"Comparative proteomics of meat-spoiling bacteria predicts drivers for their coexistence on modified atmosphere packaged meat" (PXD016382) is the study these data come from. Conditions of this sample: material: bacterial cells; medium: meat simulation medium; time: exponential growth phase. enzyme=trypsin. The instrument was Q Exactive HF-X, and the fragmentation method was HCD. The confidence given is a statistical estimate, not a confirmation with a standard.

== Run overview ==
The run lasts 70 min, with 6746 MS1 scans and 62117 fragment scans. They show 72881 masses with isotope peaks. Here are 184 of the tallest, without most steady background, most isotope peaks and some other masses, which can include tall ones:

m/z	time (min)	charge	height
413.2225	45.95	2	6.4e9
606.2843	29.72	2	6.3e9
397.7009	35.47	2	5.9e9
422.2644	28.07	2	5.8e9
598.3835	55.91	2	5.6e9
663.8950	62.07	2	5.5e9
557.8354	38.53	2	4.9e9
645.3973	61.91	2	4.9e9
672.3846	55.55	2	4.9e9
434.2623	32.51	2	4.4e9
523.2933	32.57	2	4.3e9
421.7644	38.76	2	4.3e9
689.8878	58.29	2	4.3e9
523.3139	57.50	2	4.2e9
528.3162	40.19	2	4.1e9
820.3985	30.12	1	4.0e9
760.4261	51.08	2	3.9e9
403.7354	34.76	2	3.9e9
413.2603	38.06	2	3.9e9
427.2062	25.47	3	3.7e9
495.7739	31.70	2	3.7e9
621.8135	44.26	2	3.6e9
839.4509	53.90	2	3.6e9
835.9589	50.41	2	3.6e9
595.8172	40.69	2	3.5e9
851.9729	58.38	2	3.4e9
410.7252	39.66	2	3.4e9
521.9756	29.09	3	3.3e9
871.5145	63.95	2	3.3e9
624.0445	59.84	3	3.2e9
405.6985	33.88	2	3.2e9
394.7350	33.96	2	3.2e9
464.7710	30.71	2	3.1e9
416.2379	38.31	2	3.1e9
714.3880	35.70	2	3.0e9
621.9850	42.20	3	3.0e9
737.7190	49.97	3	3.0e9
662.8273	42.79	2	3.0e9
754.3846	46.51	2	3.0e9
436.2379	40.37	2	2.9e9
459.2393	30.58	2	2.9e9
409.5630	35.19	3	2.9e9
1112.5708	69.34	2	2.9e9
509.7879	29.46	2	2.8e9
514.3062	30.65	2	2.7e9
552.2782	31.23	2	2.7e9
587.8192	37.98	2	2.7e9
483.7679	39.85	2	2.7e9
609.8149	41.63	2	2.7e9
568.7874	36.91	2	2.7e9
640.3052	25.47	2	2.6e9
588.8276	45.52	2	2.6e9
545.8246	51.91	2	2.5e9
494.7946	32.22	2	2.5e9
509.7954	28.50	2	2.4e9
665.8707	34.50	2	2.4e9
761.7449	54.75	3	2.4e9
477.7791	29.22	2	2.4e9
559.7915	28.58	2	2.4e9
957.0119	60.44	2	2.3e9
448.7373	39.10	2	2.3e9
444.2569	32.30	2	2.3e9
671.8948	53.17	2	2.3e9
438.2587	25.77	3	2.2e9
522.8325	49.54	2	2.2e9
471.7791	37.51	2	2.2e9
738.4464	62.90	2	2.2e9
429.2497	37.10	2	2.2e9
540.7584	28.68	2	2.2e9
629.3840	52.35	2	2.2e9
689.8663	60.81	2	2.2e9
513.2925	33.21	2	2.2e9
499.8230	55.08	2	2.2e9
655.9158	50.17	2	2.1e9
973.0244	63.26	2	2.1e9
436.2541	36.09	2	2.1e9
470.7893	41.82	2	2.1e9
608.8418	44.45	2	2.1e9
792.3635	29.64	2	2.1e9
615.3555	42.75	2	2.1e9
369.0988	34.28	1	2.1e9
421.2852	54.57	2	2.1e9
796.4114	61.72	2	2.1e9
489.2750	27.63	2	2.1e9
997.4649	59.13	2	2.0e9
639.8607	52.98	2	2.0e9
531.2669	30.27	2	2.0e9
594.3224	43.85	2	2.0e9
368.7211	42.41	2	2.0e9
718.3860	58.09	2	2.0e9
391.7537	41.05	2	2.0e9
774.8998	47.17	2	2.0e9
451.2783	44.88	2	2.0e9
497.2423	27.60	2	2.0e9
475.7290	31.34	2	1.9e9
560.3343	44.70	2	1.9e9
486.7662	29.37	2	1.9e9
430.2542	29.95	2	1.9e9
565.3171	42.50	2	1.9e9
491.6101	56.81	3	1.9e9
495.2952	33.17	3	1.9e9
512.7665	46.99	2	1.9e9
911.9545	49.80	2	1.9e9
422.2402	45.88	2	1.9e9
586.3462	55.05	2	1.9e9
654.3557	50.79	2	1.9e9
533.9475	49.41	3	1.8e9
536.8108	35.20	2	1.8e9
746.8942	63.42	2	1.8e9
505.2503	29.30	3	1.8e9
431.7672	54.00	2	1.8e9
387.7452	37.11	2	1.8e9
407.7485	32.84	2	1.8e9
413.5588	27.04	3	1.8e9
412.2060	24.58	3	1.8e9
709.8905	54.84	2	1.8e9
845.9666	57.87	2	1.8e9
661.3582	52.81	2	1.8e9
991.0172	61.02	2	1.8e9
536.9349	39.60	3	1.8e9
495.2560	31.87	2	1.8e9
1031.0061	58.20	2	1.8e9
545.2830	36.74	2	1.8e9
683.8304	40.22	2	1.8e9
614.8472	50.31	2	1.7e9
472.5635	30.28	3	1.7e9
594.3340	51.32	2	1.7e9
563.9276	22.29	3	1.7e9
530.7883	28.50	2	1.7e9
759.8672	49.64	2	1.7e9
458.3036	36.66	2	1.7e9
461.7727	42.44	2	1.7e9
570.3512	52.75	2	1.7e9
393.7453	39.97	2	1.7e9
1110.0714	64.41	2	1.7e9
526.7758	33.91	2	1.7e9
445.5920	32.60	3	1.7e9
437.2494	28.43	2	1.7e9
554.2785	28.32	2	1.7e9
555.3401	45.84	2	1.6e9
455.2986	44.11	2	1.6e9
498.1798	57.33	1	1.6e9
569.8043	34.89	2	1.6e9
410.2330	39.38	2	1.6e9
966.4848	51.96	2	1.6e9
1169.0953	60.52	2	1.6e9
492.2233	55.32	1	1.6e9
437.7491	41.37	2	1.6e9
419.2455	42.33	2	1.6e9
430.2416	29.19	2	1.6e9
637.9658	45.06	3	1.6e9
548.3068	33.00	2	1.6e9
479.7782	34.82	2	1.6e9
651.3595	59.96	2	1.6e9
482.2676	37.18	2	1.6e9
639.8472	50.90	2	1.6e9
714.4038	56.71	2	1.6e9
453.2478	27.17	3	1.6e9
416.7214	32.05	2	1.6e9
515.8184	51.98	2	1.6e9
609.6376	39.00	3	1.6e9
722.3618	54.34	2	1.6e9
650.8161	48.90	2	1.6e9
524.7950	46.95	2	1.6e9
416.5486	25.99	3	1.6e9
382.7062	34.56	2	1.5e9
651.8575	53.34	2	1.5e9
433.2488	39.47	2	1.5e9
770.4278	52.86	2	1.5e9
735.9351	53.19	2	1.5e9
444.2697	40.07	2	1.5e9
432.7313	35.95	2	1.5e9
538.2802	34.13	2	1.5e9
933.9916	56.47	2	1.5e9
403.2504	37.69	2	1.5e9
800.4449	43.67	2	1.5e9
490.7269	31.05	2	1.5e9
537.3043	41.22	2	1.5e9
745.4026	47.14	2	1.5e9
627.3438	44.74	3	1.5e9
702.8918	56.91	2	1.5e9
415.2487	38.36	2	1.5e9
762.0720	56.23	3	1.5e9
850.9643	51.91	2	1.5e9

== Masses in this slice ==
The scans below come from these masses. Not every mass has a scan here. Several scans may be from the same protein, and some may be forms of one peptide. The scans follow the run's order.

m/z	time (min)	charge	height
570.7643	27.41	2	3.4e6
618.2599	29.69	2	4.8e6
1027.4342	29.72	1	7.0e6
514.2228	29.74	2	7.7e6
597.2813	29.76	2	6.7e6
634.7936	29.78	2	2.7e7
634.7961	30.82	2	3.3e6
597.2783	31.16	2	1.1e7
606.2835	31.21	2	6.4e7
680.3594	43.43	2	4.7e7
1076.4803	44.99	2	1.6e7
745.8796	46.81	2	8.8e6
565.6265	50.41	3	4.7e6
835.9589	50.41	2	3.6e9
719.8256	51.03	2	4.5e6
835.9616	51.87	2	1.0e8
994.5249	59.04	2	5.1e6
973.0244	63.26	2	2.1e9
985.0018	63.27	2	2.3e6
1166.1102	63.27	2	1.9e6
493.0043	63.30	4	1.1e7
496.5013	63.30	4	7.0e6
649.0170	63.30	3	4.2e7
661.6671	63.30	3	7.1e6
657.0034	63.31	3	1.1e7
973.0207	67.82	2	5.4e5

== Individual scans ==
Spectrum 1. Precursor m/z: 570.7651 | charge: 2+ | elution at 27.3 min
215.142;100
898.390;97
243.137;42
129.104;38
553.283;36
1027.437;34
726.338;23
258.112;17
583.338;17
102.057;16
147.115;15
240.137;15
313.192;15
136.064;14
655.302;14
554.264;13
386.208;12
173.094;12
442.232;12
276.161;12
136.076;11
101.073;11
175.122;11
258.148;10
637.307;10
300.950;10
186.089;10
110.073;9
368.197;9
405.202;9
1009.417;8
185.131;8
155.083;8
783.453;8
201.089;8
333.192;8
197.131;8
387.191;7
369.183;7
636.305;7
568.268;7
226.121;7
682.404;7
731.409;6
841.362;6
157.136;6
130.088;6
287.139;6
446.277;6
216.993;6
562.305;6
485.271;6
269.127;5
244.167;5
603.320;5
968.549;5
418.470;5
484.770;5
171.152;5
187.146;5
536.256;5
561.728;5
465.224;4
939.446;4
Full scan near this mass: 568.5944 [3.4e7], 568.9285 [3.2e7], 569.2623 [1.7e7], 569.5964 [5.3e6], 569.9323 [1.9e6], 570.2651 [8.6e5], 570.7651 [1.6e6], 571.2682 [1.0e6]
Peptide call: LEGDASYEEK (secure, 99%)
Ions assigned: y1 at 147.115, y2 at 276.161, y3 at 405.202, y4 at 568.268, y5 at 655.302, y6 at 726.338, y7 at 841.362, y8 at 898.390, y9 at 1027.437, b2 at 243.137, y1-H2O at 129.104, y1-NH3 at 130.088, y2-H2O at 258.148, y3-H2O at 387.191, y9-H2O at 1009.417, a2 at 215.142, immonium E at 102.057, immonium Y at 136.076

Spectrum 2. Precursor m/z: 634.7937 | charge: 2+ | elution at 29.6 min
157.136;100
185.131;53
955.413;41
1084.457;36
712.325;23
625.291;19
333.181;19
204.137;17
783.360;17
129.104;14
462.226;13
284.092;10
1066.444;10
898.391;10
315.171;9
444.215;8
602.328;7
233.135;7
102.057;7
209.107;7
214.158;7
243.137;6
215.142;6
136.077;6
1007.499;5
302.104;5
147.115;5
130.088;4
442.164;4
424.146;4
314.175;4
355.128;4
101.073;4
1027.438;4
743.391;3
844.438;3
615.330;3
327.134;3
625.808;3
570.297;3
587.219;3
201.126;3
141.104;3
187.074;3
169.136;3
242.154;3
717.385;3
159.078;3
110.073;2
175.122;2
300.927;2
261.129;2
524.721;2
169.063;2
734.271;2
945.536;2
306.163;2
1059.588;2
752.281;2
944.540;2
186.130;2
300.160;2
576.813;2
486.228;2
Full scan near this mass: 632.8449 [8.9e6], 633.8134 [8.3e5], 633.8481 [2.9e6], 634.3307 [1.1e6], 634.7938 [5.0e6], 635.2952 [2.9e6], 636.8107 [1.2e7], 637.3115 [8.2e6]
Peptide call: ALEGDASYEE[Carbamidomethyl]K (favoured, 75%)
Ions assigned: y1 at 147.115, y2 at 333.181, y3 at 462.226, y4 at 625.291, y5 at 712.325, y6 at 783.360, y7 at 898.391, y8 at 955.413, y9 at 1084.457, b2 at 185.131, b3 at 314.175, b5 at 486.228, y1-H2O at 129.104, y1-NH3 at 130.088, y2-H2O at 315.171, y3-H2O at 444.215, y9-H2O at 1066.444, a2 at 157.136, AS internal at 159.078, EG-H2O internal at 169.063, EG internal at 187.074, LE-CO internal at 215.142, LE internal at 243.137, EGD-H2O internal at 284.092, LEG internal at 300.160, EGD internal at 302.104, immonium E at 102.057, immonium Y at 136.077

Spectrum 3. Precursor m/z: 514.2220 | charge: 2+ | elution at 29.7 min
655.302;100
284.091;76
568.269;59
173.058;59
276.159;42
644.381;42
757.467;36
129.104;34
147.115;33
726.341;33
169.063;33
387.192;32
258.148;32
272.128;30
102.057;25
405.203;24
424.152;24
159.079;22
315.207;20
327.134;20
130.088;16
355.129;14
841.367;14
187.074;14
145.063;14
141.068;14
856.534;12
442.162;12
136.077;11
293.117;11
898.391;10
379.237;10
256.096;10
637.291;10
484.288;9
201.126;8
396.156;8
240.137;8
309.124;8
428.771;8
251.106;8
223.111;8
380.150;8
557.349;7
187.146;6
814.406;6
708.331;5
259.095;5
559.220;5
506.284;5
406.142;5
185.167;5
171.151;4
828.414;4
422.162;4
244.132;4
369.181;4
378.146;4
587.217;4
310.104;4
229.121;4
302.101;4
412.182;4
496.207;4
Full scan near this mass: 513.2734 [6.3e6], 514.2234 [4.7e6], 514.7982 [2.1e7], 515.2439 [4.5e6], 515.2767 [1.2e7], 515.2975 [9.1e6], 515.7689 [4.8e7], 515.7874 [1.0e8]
Against scan 1, this peptide measures about 113.09 Da lighter. Recurring here: that scan's y1, y2, y3, y4, y5, y6, y7 and y8.
Peptide call: EGDASYEEK (secure, 99%)
Ions assigned: y1 at 147.115, y2 at 276.159, y3 at 405.203, y4 at 568.269, y5 at 655.302, y6 at 726.341, y7 at 841.367, y8 at 898.391, b2 at 187.074, b3 at 302.101, y1-H2O at 129.104, y1-NH3 at 130.088, y2-H2O at 258.148, y3-H2O at 387.192, y5-H2O at 637.291, y6-H2O at 708.331, y7-H2O(2+) at 412.182, b2-H2O at 169.063, b3-H2O at 284.091, b4-H2O at 355.129, b5-H2O at 442.162, a1 at 102.057, a2 at 159.079, GD-CO internal at 145.063, GD internal at 173.058, SY-CO internal at 223.111, SY internal at 251.106, EE internal at 259.095, YE internal at 293.117, SYE internal at 380.150, YEE internal at 422.162, immonium Y at 136.077

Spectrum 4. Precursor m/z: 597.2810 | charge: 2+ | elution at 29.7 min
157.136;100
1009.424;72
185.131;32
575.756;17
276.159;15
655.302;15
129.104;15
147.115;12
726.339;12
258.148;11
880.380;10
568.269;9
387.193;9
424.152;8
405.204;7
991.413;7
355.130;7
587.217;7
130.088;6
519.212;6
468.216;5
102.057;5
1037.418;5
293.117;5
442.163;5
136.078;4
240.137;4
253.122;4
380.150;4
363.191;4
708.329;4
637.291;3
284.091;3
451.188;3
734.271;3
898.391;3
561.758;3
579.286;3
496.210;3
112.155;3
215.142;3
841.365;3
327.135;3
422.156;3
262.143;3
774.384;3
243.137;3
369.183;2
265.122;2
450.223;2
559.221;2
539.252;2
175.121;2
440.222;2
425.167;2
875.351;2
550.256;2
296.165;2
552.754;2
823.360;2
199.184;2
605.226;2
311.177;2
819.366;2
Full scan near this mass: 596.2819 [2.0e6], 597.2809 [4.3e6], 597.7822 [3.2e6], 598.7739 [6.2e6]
Against scan 1, the neutral mass is about 53.03 Da heavier. Shared peaks include scan 1's y1, y2, y3, y4, y5, y6, y7 and y8. Moved by the same mass: that scan's b2 to 296.165 (b3 here).
Peptide call: ALE[Dehydrated]GDASYEEK (favoured, 80%) / ALEGD[Dehydrated]ASYEEK (outside chance, 5%)
Too few site-determining ions to place the modification firmly.
Ions assigned, assuming the first: y1 at 147.115, y2 at 276.159, y3 at 405.204, y4 at 568.269, y5 at 655.302, y6 at 726.339, y7 at 841.365, y8 at 898.391, y9 at 1009.424, y10(2+) at 561.758, b2 at 185.131, b3 at 296.165, b5 at 468.216, b6 at 539.252, y1-H2O at 129.104, y1-NH3 at 130.088, y2-H2O at 258.148, y3-H2O at 387.193, y4-H2O at 550.256, y5-H2O at 637.291, y6-H2O at 708.329, y7-H2O at 823.360, y8-H2O at 880.380, y9-H2O at 991.413, y9-H2O(2+) at 496.210, y10-H2O(2+) at 552.754, a2 at 157.136, a5 at 440.222, YE-CO internal at 265.122, E[Dehydrated]GD internal at 284.091, YE internal at 293.117, E[Dehydrated]GDA internal at 355.130, SYE internal at 380.150, ASYE internal at 451.188, immonium E at 102.057, immonium Y at 136.078

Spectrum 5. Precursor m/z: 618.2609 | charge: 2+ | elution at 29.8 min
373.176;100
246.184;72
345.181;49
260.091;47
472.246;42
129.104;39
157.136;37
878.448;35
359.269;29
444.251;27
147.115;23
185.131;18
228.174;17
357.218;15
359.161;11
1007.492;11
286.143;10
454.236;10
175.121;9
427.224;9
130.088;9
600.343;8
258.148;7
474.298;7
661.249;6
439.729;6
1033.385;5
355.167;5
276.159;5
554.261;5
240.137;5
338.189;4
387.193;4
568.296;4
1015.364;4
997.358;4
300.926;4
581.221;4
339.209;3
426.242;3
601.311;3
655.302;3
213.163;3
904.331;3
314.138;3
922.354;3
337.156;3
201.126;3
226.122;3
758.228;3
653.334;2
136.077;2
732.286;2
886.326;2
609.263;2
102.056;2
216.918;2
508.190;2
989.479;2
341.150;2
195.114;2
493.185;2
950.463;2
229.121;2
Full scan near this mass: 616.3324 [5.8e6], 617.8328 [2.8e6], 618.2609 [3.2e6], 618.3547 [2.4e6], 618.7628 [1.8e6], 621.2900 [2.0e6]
Against scan 1, the neutral mass is about 94.99 Da heavier. Shared peaks include that scan's y1, y2 and y5.
Peptide call: ALEGDASYEEK and an aluminium ion in place of three protons (+23.958 Da), position not fixed by the fragments (favoured, 75%)
Ions assigned: y1 at 147.115, y2 at 276.159, y5 at 655.302, y8 at 922.354, b2 at 185.131, b6 at 581.221, y1-H2O at 129.104, y1-NH3 at 130.088, y2-H2O at 258.148, y3-H2O at 387.193, y8-H2O at 904.331, y9-H2O at 1033.385, a2 at 157.136, parent-H2O(2+) at 609.263, immonium E at 102.056, immonium Y at 136.077

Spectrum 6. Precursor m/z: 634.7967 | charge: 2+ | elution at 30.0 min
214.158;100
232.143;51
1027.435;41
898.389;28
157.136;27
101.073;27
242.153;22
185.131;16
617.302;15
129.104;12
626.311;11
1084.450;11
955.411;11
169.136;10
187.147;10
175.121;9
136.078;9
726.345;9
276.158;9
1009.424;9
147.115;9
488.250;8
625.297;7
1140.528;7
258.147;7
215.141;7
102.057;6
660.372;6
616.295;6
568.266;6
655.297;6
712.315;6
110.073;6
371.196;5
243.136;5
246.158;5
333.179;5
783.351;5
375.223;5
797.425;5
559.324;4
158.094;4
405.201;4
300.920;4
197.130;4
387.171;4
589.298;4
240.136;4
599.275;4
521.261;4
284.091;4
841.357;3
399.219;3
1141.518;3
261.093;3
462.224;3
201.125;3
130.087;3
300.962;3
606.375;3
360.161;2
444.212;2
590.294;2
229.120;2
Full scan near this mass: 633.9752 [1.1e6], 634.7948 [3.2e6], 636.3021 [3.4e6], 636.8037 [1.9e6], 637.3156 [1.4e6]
Peptide call: [Carbamidomethyl]-ALEGDASYEEK (outside chance, 10%) / ALE[Carbamidomethyl]GDASYEEK (outside chance, 10%) / ALEGDASYE[Carbamidomethyl]EK (outside chance, 5%)
Too few site-determining ions to place the modification firmly.
Ions assigned, assuming the first: y1 at 147.115, y2 at 276.158, y3 at 405.201, y4 at 568.266, y5 at 655.297, y6 at 726.345, y7 at 841.357, y8 at 898.389, y9 at 1027.435, y10 at 1140.528, b2 at 242.153, b3 at 371.196, y1-H2O at 129.104, y1-NH3 at 130.087, y2-H2O at 258.147, y9-H2O at 1009.424, a1 at 101.073, a2 at 214.158, LE-CO internal at 215.141, LE internal at 243.136, immonium E at 102.057, immonium Y at 136.078

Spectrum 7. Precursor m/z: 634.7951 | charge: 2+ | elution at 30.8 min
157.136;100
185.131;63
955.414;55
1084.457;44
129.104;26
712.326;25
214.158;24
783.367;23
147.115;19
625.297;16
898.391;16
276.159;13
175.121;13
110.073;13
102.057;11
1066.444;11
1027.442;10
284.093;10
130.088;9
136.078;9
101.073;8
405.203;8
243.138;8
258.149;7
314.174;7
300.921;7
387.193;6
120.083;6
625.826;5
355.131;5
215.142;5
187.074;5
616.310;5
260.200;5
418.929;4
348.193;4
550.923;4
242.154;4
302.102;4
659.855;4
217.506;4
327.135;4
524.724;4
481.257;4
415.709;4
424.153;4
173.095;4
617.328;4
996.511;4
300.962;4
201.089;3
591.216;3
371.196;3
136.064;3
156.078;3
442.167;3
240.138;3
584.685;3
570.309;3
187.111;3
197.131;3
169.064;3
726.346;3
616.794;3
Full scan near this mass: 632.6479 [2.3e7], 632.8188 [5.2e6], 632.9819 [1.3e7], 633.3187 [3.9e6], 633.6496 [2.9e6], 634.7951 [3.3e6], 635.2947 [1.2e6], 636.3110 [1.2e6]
Peptide call: unknown

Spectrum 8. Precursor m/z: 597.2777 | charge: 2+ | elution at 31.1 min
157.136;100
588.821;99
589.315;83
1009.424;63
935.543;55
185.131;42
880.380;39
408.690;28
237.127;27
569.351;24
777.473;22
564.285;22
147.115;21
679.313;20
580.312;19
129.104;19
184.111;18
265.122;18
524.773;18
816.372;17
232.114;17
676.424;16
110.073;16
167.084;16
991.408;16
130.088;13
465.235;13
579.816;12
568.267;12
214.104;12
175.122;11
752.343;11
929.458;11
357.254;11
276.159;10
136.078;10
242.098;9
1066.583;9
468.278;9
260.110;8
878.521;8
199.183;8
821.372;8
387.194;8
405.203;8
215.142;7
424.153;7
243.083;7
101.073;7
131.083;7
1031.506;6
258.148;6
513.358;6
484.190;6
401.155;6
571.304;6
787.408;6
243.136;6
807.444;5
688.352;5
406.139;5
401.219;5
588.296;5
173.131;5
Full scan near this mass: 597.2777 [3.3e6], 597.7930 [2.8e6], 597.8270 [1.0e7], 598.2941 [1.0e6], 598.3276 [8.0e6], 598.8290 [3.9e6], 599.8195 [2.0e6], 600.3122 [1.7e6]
Compared with scan 1, this peptide measures about 53.03 Da heavier. Recurring here: scan 1's y1, y2, y3 and y4.
Peptide call: ALEGD[Dehydrated]ASYEEK (uncertain, 50%) / ALEGDAS[Dehydrated]YEEK (outside chance, 35%)
Too few site-determining ions to place the modification firmly.
Ions assigned, assuming the first: y1 at 147.115, y2 at 276.159, y3 at 405.203, y4 at 568.267, y8 at 880.380, y9 at 1009.424, b2 at 185.131, y1-H2O at 129.104, y1-NH3 at 130.088, y2-H2O at 258.148, y3-H2O at 387.194, y9-H2O at 991.408, a2 at 157.136, immonium Y at 136.078

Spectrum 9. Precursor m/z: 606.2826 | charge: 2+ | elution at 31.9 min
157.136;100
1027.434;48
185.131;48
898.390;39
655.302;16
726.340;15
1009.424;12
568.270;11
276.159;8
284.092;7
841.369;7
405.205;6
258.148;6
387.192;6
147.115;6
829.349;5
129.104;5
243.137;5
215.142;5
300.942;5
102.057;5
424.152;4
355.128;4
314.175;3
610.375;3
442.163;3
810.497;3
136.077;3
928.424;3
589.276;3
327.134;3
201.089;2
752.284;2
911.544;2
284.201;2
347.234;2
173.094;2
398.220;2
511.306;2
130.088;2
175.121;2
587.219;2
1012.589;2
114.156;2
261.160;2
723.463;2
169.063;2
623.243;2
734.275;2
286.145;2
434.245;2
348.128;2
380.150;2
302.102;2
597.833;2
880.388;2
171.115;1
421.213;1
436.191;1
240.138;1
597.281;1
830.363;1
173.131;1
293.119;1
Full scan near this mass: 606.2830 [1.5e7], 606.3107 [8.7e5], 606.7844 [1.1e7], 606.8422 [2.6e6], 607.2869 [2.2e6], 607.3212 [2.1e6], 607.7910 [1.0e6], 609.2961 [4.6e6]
Compared with scan 1, the neutral mass is about 71.04 Da heavier. Recurring here: scan 1's y2, y3, y4, y5, y6, y7, y8 and y9. Moved by the same mass: scan 1's b2 to 314.175 (b3 here).
Peptide call: ALEGDASYEEK (secure, 99%)
Ions assigned: y1 at 147.115, y2 at 276.159, y3 at 405.205, y4 at 568.270, y5 at 655.302, y6 at 726.340, y7 at 841.369, y8 at 898.390, y9 at 1027.434, b2 at 185.131, b3 at 314.175, y1-H2O at 129.104, y1-NH3 at 130.088, y2-H2O at 258.148, y3-H2O at 387.192, y8-H2O at 880.388, y9-H2O at 1009.424, a2 at 157.136, parent-H2O(2+) at 597.281, LE-CO internal at 215.142, LE internal at 243.137, EGD-H2O internal at 284.092, YE internal at 293.119, EGD internal at 302.102, SYE internal at 380.150, immonium E at 102.057, immonium Y at 136.077
Probable co-eluting peptide: EATTSIVLHNK (2+), giving b2 at 201.089, y2 at 261.160, y3 at 398.220, y4 at 511.306, y5 at 610.375, y6 at 723.463, y7 at 810.497, y8 at 911.544, y9 at 1012.589

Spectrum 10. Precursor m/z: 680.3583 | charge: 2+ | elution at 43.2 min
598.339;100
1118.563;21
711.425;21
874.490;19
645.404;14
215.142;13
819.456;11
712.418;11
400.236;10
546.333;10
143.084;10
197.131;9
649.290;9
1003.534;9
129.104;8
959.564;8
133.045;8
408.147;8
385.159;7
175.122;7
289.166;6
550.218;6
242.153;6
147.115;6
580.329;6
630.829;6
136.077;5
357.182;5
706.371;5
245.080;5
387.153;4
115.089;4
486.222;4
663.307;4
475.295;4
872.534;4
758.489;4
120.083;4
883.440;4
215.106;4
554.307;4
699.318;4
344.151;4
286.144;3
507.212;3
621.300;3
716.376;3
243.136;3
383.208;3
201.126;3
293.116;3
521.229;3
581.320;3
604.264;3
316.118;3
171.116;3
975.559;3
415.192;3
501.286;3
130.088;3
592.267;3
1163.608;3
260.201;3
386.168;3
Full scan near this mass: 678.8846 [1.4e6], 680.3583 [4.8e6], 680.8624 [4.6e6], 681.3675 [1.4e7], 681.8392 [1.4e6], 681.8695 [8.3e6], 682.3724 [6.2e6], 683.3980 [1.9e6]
Peptide call: AAVDEYIPTPQR (secure, 99%)
Ions assigned: y1 at 175.122, y3 at 400.236, y4 at 501.286, y5 at 598.339, y6 at 711.425, y7 at 874.490, y8 at 1003.534, y9 at 1118.563, b2 at 143.084, b3 at 242.153, b4 at 357.182, b5 at 486.222, b6 at 649.290, y3-NH3 at 383.208, y5-H2O at 580.329, a2 at 115.089, a6 at 621.300, AV internal at 171.116, VD internal at 215.106, DE internal at 245.080, AVD internal at 286.144, EY internal at 293.116, VDE internal at 344.151, DEY internal at 408.147, VDEY internal at 507.212, DEYI internal at 521.229, immonium Y at 136.077

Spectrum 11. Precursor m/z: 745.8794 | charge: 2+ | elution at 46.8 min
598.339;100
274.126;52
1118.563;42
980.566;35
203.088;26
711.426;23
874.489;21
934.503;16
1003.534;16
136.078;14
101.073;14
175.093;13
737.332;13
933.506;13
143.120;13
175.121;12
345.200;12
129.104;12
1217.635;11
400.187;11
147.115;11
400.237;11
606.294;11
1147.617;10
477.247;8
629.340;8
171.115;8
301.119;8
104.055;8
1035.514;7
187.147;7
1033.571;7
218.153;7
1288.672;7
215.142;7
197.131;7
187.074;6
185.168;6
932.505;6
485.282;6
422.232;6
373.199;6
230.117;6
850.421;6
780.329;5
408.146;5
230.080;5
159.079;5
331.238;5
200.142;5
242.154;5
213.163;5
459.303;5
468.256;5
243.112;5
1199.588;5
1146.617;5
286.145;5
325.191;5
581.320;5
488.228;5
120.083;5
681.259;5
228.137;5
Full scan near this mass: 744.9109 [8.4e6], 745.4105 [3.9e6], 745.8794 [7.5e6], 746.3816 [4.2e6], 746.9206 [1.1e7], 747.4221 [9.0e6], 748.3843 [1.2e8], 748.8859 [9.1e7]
Against scan 10, the neutral mass is about 131.04 Da heavier. Shared peaks include scan 10's y1, y3, y5, y6, y7, y8 and y9. Shifted by that mass: scan 10's b2 to 274.126 (b3 here), b3 to 373.199 (b4 here), b4 to 488.228 (b5 here), b6 to 780.329 (b7 here).
Peptide call: MAAVDEYIPTPQR (secure, 99%)
Ions assigned: y1 at 175.121, y3 at 400.237, y5 at 598.339, y6 at 711.426, y7 at 874.489, y8 at 1003.534, y9 at 1118.563, y10 at 1217.635, y11 at 1288.672, b2 at 203.088, b3 at 274.126, b4 at 373.199, b5 at 488.228, b7 at 780.329, a2 at 175.093, a4 at 345.200, AV-CO internal at 143.120, AV internal at 171.115, AAV internal at 242.154, AVD internal at 286.145, DEY internal at 408.146, immonium Q at 101.073, immonium M at 104.055, immonium Y at 136.078

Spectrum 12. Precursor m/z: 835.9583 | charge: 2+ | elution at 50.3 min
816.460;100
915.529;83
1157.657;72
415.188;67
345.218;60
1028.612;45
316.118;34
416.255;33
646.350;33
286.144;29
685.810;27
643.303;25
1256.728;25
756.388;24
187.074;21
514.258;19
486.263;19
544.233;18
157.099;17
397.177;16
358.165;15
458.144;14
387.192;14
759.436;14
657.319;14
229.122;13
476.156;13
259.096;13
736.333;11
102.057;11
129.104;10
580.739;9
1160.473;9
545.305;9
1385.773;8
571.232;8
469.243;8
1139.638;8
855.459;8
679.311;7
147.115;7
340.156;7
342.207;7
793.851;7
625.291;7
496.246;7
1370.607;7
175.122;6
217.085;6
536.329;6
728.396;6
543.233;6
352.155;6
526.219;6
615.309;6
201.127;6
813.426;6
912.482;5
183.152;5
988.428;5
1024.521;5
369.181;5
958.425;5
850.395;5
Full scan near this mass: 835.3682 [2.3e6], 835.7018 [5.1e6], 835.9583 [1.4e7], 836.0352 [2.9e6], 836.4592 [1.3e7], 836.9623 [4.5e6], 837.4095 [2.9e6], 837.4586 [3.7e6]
Peptide call: VGEEVEIVGITEAPTK (secure, 99%)
Ions assigned: y1 at 147.115, y3 at 345.218, y4 at 416.255, y5 at 545.305, y6 at 646.350, y7 at 759.436, y8 at 816.460, y9 at 915.529, y10 at 1028.612, y11 at 1157.657, y12 at 1256.728, y13 at 1385.773, b2 at 157.099, b3 at 286.144, b4 at 415.188, b5 at 514.258, b6 at 643.303, b7 at 756.388, b8 at 855.459, b9 at 912.482, y11-H2O at 1139.638, b4-H2O at 397.177, b5-H2O at 496.246, b6-H2O at 625.291, a2 at 129.104, a4 at 387.192, a5 at 486.263, a6 at 615.309, a7 at 728.396, GE internal at 187.074, EV-CO internal at 201.127, EV internal at 229.122, EE internal at 259.096, GEE internal at 316.118, EEV-H2O internal at 340.156, VEI internal at 342.207, EEV internal at 358.165, immonium E at 102.057

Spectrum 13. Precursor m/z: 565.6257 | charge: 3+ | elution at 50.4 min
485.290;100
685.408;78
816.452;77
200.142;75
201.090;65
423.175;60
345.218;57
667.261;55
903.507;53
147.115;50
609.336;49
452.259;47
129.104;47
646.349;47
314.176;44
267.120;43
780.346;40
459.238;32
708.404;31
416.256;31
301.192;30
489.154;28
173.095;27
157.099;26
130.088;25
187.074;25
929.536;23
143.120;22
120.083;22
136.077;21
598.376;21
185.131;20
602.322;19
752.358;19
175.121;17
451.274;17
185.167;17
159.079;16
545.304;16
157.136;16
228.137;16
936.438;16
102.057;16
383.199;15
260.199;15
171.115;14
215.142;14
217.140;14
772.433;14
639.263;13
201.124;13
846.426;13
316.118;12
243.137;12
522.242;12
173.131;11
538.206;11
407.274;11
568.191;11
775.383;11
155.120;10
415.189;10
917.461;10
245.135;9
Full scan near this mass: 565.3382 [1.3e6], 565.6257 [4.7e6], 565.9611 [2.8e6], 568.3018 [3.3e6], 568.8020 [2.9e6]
Against scan 12, this peptide measures about 23.95 Da heavier. Recurring here: scan 12's b2, y1, y3, y4, y5, y6 and y8. Moved by the same mass: that scan's b6 to 667.261, b7 to 780.346, b9 to 936.438.
Peptide call: VGEEVEIVGITEAPTK with an aluminium ion in place of three protons (+23.958 Da) (unlocalised) (probable, 90%)
Ions assigned: y1 at 147.115, y3 at 345.218, y4 at 416.256, y5 at 545.304, y6 at 646.349, y8 at 816.452, b2 at 157.099, b6 at 667.261, b7 at 780.346, b9 at 936.438, y1-NH3 at 130.088, a2 at 129.104, a6 at 639.263, immonium E at 102.057

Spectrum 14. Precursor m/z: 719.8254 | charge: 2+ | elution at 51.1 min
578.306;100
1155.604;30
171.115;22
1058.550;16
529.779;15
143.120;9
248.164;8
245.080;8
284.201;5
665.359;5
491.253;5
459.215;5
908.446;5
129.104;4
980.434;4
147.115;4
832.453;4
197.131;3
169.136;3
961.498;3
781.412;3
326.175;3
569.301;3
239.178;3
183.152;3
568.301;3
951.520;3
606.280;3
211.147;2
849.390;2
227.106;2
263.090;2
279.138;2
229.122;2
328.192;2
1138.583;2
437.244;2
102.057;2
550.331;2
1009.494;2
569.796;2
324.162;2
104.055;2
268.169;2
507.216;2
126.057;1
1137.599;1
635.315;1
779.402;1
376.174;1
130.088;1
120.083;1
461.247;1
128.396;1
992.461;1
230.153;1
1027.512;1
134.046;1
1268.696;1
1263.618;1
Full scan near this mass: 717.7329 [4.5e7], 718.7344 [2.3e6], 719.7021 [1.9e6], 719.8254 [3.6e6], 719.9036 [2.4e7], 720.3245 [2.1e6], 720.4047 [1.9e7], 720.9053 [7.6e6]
Peptide call: DTEKPFMMPVED (favoured, 75%)
Ions assigned: y1 at 134.046, y2 at 263.090, y4 at 459.215, b7 at 849.390, b8 at 980.434, y2-H2O at 245.080, immonium E at 102.057, immonium M at 104.055, immonium F at 120.083

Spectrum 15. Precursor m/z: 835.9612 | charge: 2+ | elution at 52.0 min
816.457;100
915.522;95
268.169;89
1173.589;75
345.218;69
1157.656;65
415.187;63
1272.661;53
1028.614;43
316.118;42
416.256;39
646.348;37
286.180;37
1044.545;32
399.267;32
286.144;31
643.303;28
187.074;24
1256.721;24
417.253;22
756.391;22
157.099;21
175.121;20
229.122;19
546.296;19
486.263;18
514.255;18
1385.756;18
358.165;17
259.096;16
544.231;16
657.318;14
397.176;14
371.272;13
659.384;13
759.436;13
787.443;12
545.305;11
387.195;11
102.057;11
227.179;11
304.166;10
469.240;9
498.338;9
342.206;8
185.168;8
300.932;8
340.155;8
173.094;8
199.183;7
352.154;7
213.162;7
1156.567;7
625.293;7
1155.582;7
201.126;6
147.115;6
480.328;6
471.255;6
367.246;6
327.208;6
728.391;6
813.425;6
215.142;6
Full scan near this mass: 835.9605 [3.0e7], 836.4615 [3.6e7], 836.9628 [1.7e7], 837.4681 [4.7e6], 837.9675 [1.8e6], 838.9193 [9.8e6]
Same precursor as scan 12, but 2 min later. Shared peaks include that scan's y6, y7, y8, y9, y10, y11, y12 and y13.
Peptide call: VGEEVEIVGITEAPTK (secure, 99%)
Ions assigned: y1 at 147.115, y3 at 345.218, y4 at 416.256, y5 at 545.305, y6 at 646.348, y7 at 759.436, y8 at 816.457, y9 at 915.522, y10 at 1028.614, y11 at 1157.656, y12 at 1256.721, y13 at 1385.756, b2 at 157.099, b3 at 286.144, b4 at 415.187, b5 at 514.255, b6 at 643.303, b7 at 756.391, y3-H2O at 327.208, b4-H2O at 397.176, b6-H2O at 625.293, a4 at 387.195, a5 at 486.263, a7 at 728.391, IV-CO internal at 185.168, GE internal at 187.074, EV-CO internal at 201.126, IV internal at 213.162, IT internal at 215.142, EV internal at 229.122, EE internal at 259.096, GEE internal at 316.118, EEV-H2O internal at 340.155, VEI internal at 342.206, EEV internal at 358.165, EVEI internal at 471.255, immonium E at 102.057

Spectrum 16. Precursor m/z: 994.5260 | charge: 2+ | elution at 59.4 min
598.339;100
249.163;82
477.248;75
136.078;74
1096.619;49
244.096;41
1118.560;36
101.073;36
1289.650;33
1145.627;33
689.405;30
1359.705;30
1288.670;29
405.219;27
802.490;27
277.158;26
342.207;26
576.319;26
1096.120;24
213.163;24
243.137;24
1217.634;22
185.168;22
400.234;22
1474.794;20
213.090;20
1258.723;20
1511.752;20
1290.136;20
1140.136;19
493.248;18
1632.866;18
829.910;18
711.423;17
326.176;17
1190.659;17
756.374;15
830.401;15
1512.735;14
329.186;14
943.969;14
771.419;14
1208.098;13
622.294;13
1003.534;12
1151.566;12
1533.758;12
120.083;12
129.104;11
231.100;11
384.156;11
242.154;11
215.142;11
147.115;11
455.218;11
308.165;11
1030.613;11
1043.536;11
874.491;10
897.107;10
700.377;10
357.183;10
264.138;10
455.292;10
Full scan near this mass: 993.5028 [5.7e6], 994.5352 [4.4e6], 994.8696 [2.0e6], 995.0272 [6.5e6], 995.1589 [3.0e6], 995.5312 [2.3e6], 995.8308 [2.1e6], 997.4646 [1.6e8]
Peptide call: unidentified

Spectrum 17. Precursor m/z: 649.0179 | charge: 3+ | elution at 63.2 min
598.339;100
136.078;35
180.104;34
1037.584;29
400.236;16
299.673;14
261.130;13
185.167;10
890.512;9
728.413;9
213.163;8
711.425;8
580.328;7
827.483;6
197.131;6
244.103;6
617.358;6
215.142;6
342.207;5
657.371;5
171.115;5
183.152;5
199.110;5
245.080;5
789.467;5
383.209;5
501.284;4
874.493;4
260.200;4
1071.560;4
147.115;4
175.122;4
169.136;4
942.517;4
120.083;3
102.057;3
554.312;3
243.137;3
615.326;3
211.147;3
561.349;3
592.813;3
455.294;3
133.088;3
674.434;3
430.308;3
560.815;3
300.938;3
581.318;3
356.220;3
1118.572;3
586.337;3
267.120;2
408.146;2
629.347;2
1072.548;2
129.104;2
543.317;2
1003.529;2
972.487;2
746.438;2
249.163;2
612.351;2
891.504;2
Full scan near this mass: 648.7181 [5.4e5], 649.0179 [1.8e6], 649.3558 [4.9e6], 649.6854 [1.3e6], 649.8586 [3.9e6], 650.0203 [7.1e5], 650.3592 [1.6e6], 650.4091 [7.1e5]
Compared with scan 11, the neutral mass is about 454.29 Da heavier. The peaks in common include scan 11's y1, y3, y5, y6, y7, y8 and y9. Moved by the same mass: scan 11's b2 to 657.371 (b6 here), b3 to 728.413 (b7 here), b4 to 827.483 (b8 here), b5 to 942.517 (b9 here).
Peptide call: VLELMAAVDEYIPTPQR (secure, 99%)
Ions assigned: y1 at 175.122, y3 at 400.236, y4 at 501.284, y5 at 598.339, y5(2+) at 299.673, y6 at 711.425, y6(2+) at 356.220, y7 at 874.493, y8 at 1003.529, y9 at 1118.572, b2 at 213.163, b3 at 342.207, b4 at 455.294, b5 at 586.337, b6 at 657.371, b7 at 728.413, b8 at 827.483, b9 at 942.517, b10 at 1071.560, y3-NH3 at 383.209, y5-H2O at 580.328, y5-NH3 at 581.318, a2 at 185.167, AV internal at 171.115, IP-CO internal at 183.152, PT internal at 199.110, IP internal at 211.147, LE-CO internal at 215.142, LE internal at 243.137, DE internal at 245.080, DEY internal at 408.146, immonium E at 102.057, immonium Y at 136.078

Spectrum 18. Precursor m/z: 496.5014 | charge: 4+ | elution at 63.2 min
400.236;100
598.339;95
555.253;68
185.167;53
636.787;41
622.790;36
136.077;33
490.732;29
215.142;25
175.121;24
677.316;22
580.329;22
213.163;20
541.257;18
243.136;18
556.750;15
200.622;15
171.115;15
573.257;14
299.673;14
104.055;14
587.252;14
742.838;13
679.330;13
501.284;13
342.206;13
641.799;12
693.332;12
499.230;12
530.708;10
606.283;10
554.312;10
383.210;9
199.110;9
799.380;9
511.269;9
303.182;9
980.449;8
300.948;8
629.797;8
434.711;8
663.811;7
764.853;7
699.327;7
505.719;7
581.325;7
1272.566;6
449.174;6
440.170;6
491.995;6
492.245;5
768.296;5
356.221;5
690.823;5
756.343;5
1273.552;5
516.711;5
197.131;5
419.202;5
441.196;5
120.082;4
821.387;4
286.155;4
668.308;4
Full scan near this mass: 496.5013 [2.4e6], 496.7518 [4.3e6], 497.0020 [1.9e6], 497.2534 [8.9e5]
Against scan 17, the neutral mass is about 37.94 Da heavier. Shared peaks include scan 17's b2, b3, y1, y3, y4, y5 and y5(2+). Shifted by that mass: that scan's b9 to 980.449.
Peptide call: VLELMAAVDEYIPTPQR with a calcium ion in place of two protons (+37.947 Da) (unlocalised) (probable, 90%)
Ions assigned: y1 at 175.121, y2 at 303.182, y3 at 400.236, y3(2+) at 200.622, y4 at 501.284, y5 at 598.339, y5(2+) at 299.673, y11(2+) at 663.811, y12(2+) at 699.327, y13(2+) at 764.853, y14(2+) at 821.387, b2 at 213.163, b3 at 342.206, b9 at 980.449, b11 at 1272.566, y2-NH3 at 286.155, y3-NH3 at 383.210, y5-H2O at 580.329, y12-NH3(2+) at 690.823, y13-NH3(2+) at 756.343, a2 at 185.167, parent-H2O(4+) at 491.995, parent-NH3(4+) at 492.245, AV internal at 171.115, PT internal at 199.110, LE-CO internal at 215.142, LE internal at 243.136, LEL internal at 356.221, immonium M at 104.055, immonium Y at 136.077

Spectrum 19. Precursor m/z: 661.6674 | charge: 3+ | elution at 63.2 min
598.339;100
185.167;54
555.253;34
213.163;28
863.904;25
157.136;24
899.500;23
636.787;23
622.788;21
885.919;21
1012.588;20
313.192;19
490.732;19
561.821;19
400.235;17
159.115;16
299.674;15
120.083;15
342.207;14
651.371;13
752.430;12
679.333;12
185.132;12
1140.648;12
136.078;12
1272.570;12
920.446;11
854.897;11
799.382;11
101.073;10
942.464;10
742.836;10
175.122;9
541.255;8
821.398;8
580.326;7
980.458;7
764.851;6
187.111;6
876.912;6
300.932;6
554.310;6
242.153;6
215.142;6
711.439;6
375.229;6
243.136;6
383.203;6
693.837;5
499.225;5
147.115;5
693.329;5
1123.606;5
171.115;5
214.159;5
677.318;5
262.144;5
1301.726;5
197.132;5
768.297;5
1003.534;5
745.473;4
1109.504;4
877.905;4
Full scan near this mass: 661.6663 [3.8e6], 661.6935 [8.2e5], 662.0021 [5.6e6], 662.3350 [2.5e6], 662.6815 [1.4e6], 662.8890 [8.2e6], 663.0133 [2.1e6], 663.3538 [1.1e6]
Peptide call: not identified

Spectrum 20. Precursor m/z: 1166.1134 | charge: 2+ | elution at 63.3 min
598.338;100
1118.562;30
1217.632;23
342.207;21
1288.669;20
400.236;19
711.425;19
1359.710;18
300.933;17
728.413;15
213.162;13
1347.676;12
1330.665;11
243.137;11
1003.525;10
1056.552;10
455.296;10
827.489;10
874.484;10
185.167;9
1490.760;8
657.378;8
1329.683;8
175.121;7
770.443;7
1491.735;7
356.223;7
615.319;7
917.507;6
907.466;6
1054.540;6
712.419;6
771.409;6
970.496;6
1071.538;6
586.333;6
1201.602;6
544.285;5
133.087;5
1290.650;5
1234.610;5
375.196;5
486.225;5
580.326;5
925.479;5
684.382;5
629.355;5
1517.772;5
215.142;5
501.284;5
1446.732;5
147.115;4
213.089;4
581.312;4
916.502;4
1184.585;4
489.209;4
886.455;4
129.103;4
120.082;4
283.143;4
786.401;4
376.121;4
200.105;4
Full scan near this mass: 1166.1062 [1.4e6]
Compared with scan 17, the neutral mass is about 386.18 Da heavier. Recurring here: scan 17's y1, y3, y4, y5, y6, y7, y8 and y9.
Peptide call: EEKVLELMAAVDEYIPTPQR (secure, 99%)
Ions assigned: y1 at 175.121, y3 at 400.236, y4 at 501.284, y5 at 598.338, y6 at 711.425, y7 at 874.484, y8 at 1003.525, y9 at 1118.562, y10 at 1217.632, y11 at 1288.669, y12 at 1359.710, y13 at 1490.760, y5-H2O at 580.326, y5-NH3 at 581.312, b16-NH3(2+) at 907.466, VL-CO internal at 185.167, VL internal at 213.162, LE-CO internal at 215.142, LE internal at 243.137, VLE internal at 342.207, LEL internal at 356.223

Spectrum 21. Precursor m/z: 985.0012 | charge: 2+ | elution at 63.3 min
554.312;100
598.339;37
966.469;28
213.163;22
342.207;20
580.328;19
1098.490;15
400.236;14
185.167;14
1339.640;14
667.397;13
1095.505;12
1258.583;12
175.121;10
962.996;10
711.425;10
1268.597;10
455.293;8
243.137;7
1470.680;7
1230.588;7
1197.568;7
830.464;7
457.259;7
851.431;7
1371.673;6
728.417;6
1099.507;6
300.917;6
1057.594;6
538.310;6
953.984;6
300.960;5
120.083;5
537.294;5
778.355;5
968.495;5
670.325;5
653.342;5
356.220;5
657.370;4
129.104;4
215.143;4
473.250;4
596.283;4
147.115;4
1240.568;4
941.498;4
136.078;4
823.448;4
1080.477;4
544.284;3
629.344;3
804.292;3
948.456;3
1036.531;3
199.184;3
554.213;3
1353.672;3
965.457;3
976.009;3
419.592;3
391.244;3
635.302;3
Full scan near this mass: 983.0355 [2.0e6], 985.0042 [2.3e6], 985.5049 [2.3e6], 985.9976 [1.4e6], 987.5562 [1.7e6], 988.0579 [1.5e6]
Compared with scan 17, the neutral mass is about 23.96 Da heavier. Shared peaks include that scan's b3, b4, b6, b7, y1, y3, y5 and y6. Shifted by that mass: scan 17's b9 to 966.469, b10 to 1095.505.
Peptide call: VLELMAAVDEYIPTPQR with an aluminium ion in place of three protons (+23.958 Da) (unlocalised) (probable, 90%)
Ions assigned: y1 at 175.121, y3 at 400.236, y5 at 598.339, y6 at 711.425, b2 at 213.163, b3 at 342.207, b4 at 455.293, b6 at 657.370, b7 at 728.417, b9 at 966.469, b10 at 1095.505, b11 at 1258.583, b12 at 1371.673, y5-H2O at 580.328, b9-H2O at 948.456, b11-H2O at 1240.568, a2 at 185.167, a11 at 1230.588, immonium Y at 136.078

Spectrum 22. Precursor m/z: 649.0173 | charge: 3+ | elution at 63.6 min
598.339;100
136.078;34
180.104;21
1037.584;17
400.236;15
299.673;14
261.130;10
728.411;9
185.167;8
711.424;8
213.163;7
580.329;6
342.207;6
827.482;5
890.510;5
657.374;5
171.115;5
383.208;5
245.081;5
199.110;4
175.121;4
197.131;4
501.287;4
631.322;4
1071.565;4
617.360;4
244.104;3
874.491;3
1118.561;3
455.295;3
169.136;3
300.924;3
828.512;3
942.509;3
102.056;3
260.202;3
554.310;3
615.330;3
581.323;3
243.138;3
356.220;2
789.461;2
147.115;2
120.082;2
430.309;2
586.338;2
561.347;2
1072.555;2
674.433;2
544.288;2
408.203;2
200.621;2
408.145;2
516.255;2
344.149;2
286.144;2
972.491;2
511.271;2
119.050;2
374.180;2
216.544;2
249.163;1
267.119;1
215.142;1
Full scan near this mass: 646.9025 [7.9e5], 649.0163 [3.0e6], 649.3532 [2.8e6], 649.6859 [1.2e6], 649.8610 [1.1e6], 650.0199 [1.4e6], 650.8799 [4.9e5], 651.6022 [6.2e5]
The same precursor as scan 17 and at about the same time. Shared peaks include that scan's y3, y4, y5, y5(2+), y6, y6(2+), y7 and y9.
Peptide call: VLELMAAVDEYIPTPQR (secure, 99%)
Ions assigned: y1 at 175.121, y3 at 400.236, y3(2+) at 200.621, y4 at 501.287, y5 at 598.339, y5(2+) at 299.673, y6 at 711.424, y6(2+) at 356.220, y7 at 874.491, y9 at 1118.561, b2 at 213.163, b3 at 342.207, b4 at 455.295, b5 at 586.338, b6 at 657.374, b7 at 728.411, b8 at 827.482, b9 at 942.509, y3-NH3 at 383.208, y5-H2O at 580.329, a2 at 185.167, AV internal at 171.115, PT internal at 199.110, LE-CO internal at 215.142, LE internal at 243.138, DE internal at 245.081, AVD internal at 286.144, VDE internal at 344.149, ELM internal at 374.180, DEY internal at 408.145, immonium E at 102.056, immonium Y at 136.078

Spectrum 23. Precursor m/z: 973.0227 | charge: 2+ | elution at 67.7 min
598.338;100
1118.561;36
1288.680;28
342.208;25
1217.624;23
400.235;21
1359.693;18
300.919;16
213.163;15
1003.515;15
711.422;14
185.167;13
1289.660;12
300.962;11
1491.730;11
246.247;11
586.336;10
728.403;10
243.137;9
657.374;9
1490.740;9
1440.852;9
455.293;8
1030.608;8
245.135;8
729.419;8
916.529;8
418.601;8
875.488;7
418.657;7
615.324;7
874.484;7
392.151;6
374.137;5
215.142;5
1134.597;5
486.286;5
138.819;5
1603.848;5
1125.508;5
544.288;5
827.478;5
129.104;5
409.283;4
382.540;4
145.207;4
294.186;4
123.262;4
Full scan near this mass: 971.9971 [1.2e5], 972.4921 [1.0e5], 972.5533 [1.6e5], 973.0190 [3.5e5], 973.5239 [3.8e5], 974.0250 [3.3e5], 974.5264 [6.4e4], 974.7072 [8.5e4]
The same neutral mass as scan 22, at another charge, but 4 min later. Recurring here: scan 22's b6, b7, b8, y3, y5, y6, y7 and y9.
Peptide call: VLELMAAVDEYIPTPQR (secure, 99%)
Ions assigned: y3 at 400.235, y5 at 598.338, y6 at 711.422, y7 at 874.484, y8 at 1003.515, y9 at 1118.561, y10 at 1217.624, y11 at 1288.680, y12 at 1359.693, y13 at 1490.740, y14 at 1603.848, b2 at 213.163, b3 at 342.208, b4 at 455.293, b5 at 586.336, b6 at 657.374, b7 at 728.403, b8 at 827.478, a2 at 185.167, LE-CO internal at 215.142, LE internal at 243.137, LM internal at 245.135, y7 13C at 875.488

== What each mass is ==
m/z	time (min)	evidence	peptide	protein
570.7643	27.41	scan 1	LEGDASYEEK	tuf
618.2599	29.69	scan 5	ALEGDASYEEK with an aluminium ion in place of three protons (+23.958 Da); the site is not settled (uncertain)	tuf, if the peptide is right
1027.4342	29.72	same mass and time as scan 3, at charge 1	EGDASYEEK	tuf
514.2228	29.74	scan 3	EGDASYEEK	tuf
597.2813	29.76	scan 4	ALE[Dehydrated]GDASYEEK (site uncertain)	tuf
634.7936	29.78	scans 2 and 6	ALEGDASYEE[Carbamidomethyl]K (uncertain)	tuf, if the peptide is right
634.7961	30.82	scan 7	unlabelled	-
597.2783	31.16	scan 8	ALEGD[Dehydrated]ASYEEK (site uncertain)	tuf
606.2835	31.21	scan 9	ALEGDASYEEK	tuf
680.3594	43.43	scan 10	AAVDEYIPTPQR	tuf
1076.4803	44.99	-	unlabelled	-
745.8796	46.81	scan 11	MAAVDEYIPTPQR	tuf
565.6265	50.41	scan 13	VGEEVEIVGITEAPTK and an aluminium ion in place of three protons (+23.958 Da), position not fixed by the fragments	tuf
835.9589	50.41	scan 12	VGEEVEIVGITEAPTK	tuf
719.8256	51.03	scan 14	DTEKPFMMPVED (uncertain)	tuf, if the peptide is right
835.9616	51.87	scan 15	VGEEVEIVGITEAPTK	tuf
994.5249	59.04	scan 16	unlabelled	-
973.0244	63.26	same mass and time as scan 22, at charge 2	VLELMAAVDEYIPTPQR	tuf
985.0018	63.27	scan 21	VLELMAAVDEYIPTPQR and an aluminium ion in place of three protons (+23.958 Da), position not fixed by the fragments	tuf
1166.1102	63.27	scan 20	EEKVLELMAAVDEYIPTPQR	tuf
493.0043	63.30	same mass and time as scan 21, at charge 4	VLELMAAVDEYIPTPQR + an aluminium ion in place of three protons (+23.958 Da) (site open)	tuf
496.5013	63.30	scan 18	VLELMAAVDEYIPTPQR, carrying a calcium ion in place of two protons (+37.947 Da) at an undetermined site	tuf
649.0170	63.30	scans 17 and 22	VLELMAAVDEYIPTPQR	tuf
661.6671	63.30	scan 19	unlabelled	-
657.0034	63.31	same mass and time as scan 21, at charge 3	VLELMAAVDEYIPTPQR and an aluminium ion in place of three protons (+23.958 Da), position not fixed by the fragments	tuf
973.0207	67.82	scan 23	VLELMAAVDEYIPTPQR	tuf

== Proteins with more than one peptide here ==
- Scans 1, 3, 4, 8, 9, 10, 11, 12, 13, 15, 17, 18, 20, 21, 22 and 23: 8 peptides of Elongation factor Tu (tuf, A0A2R7ZTT3). These scans cover residues 178-205 and 239-254 of its 395 residues. Scans 2, 5, 6 and 14 may belong here too.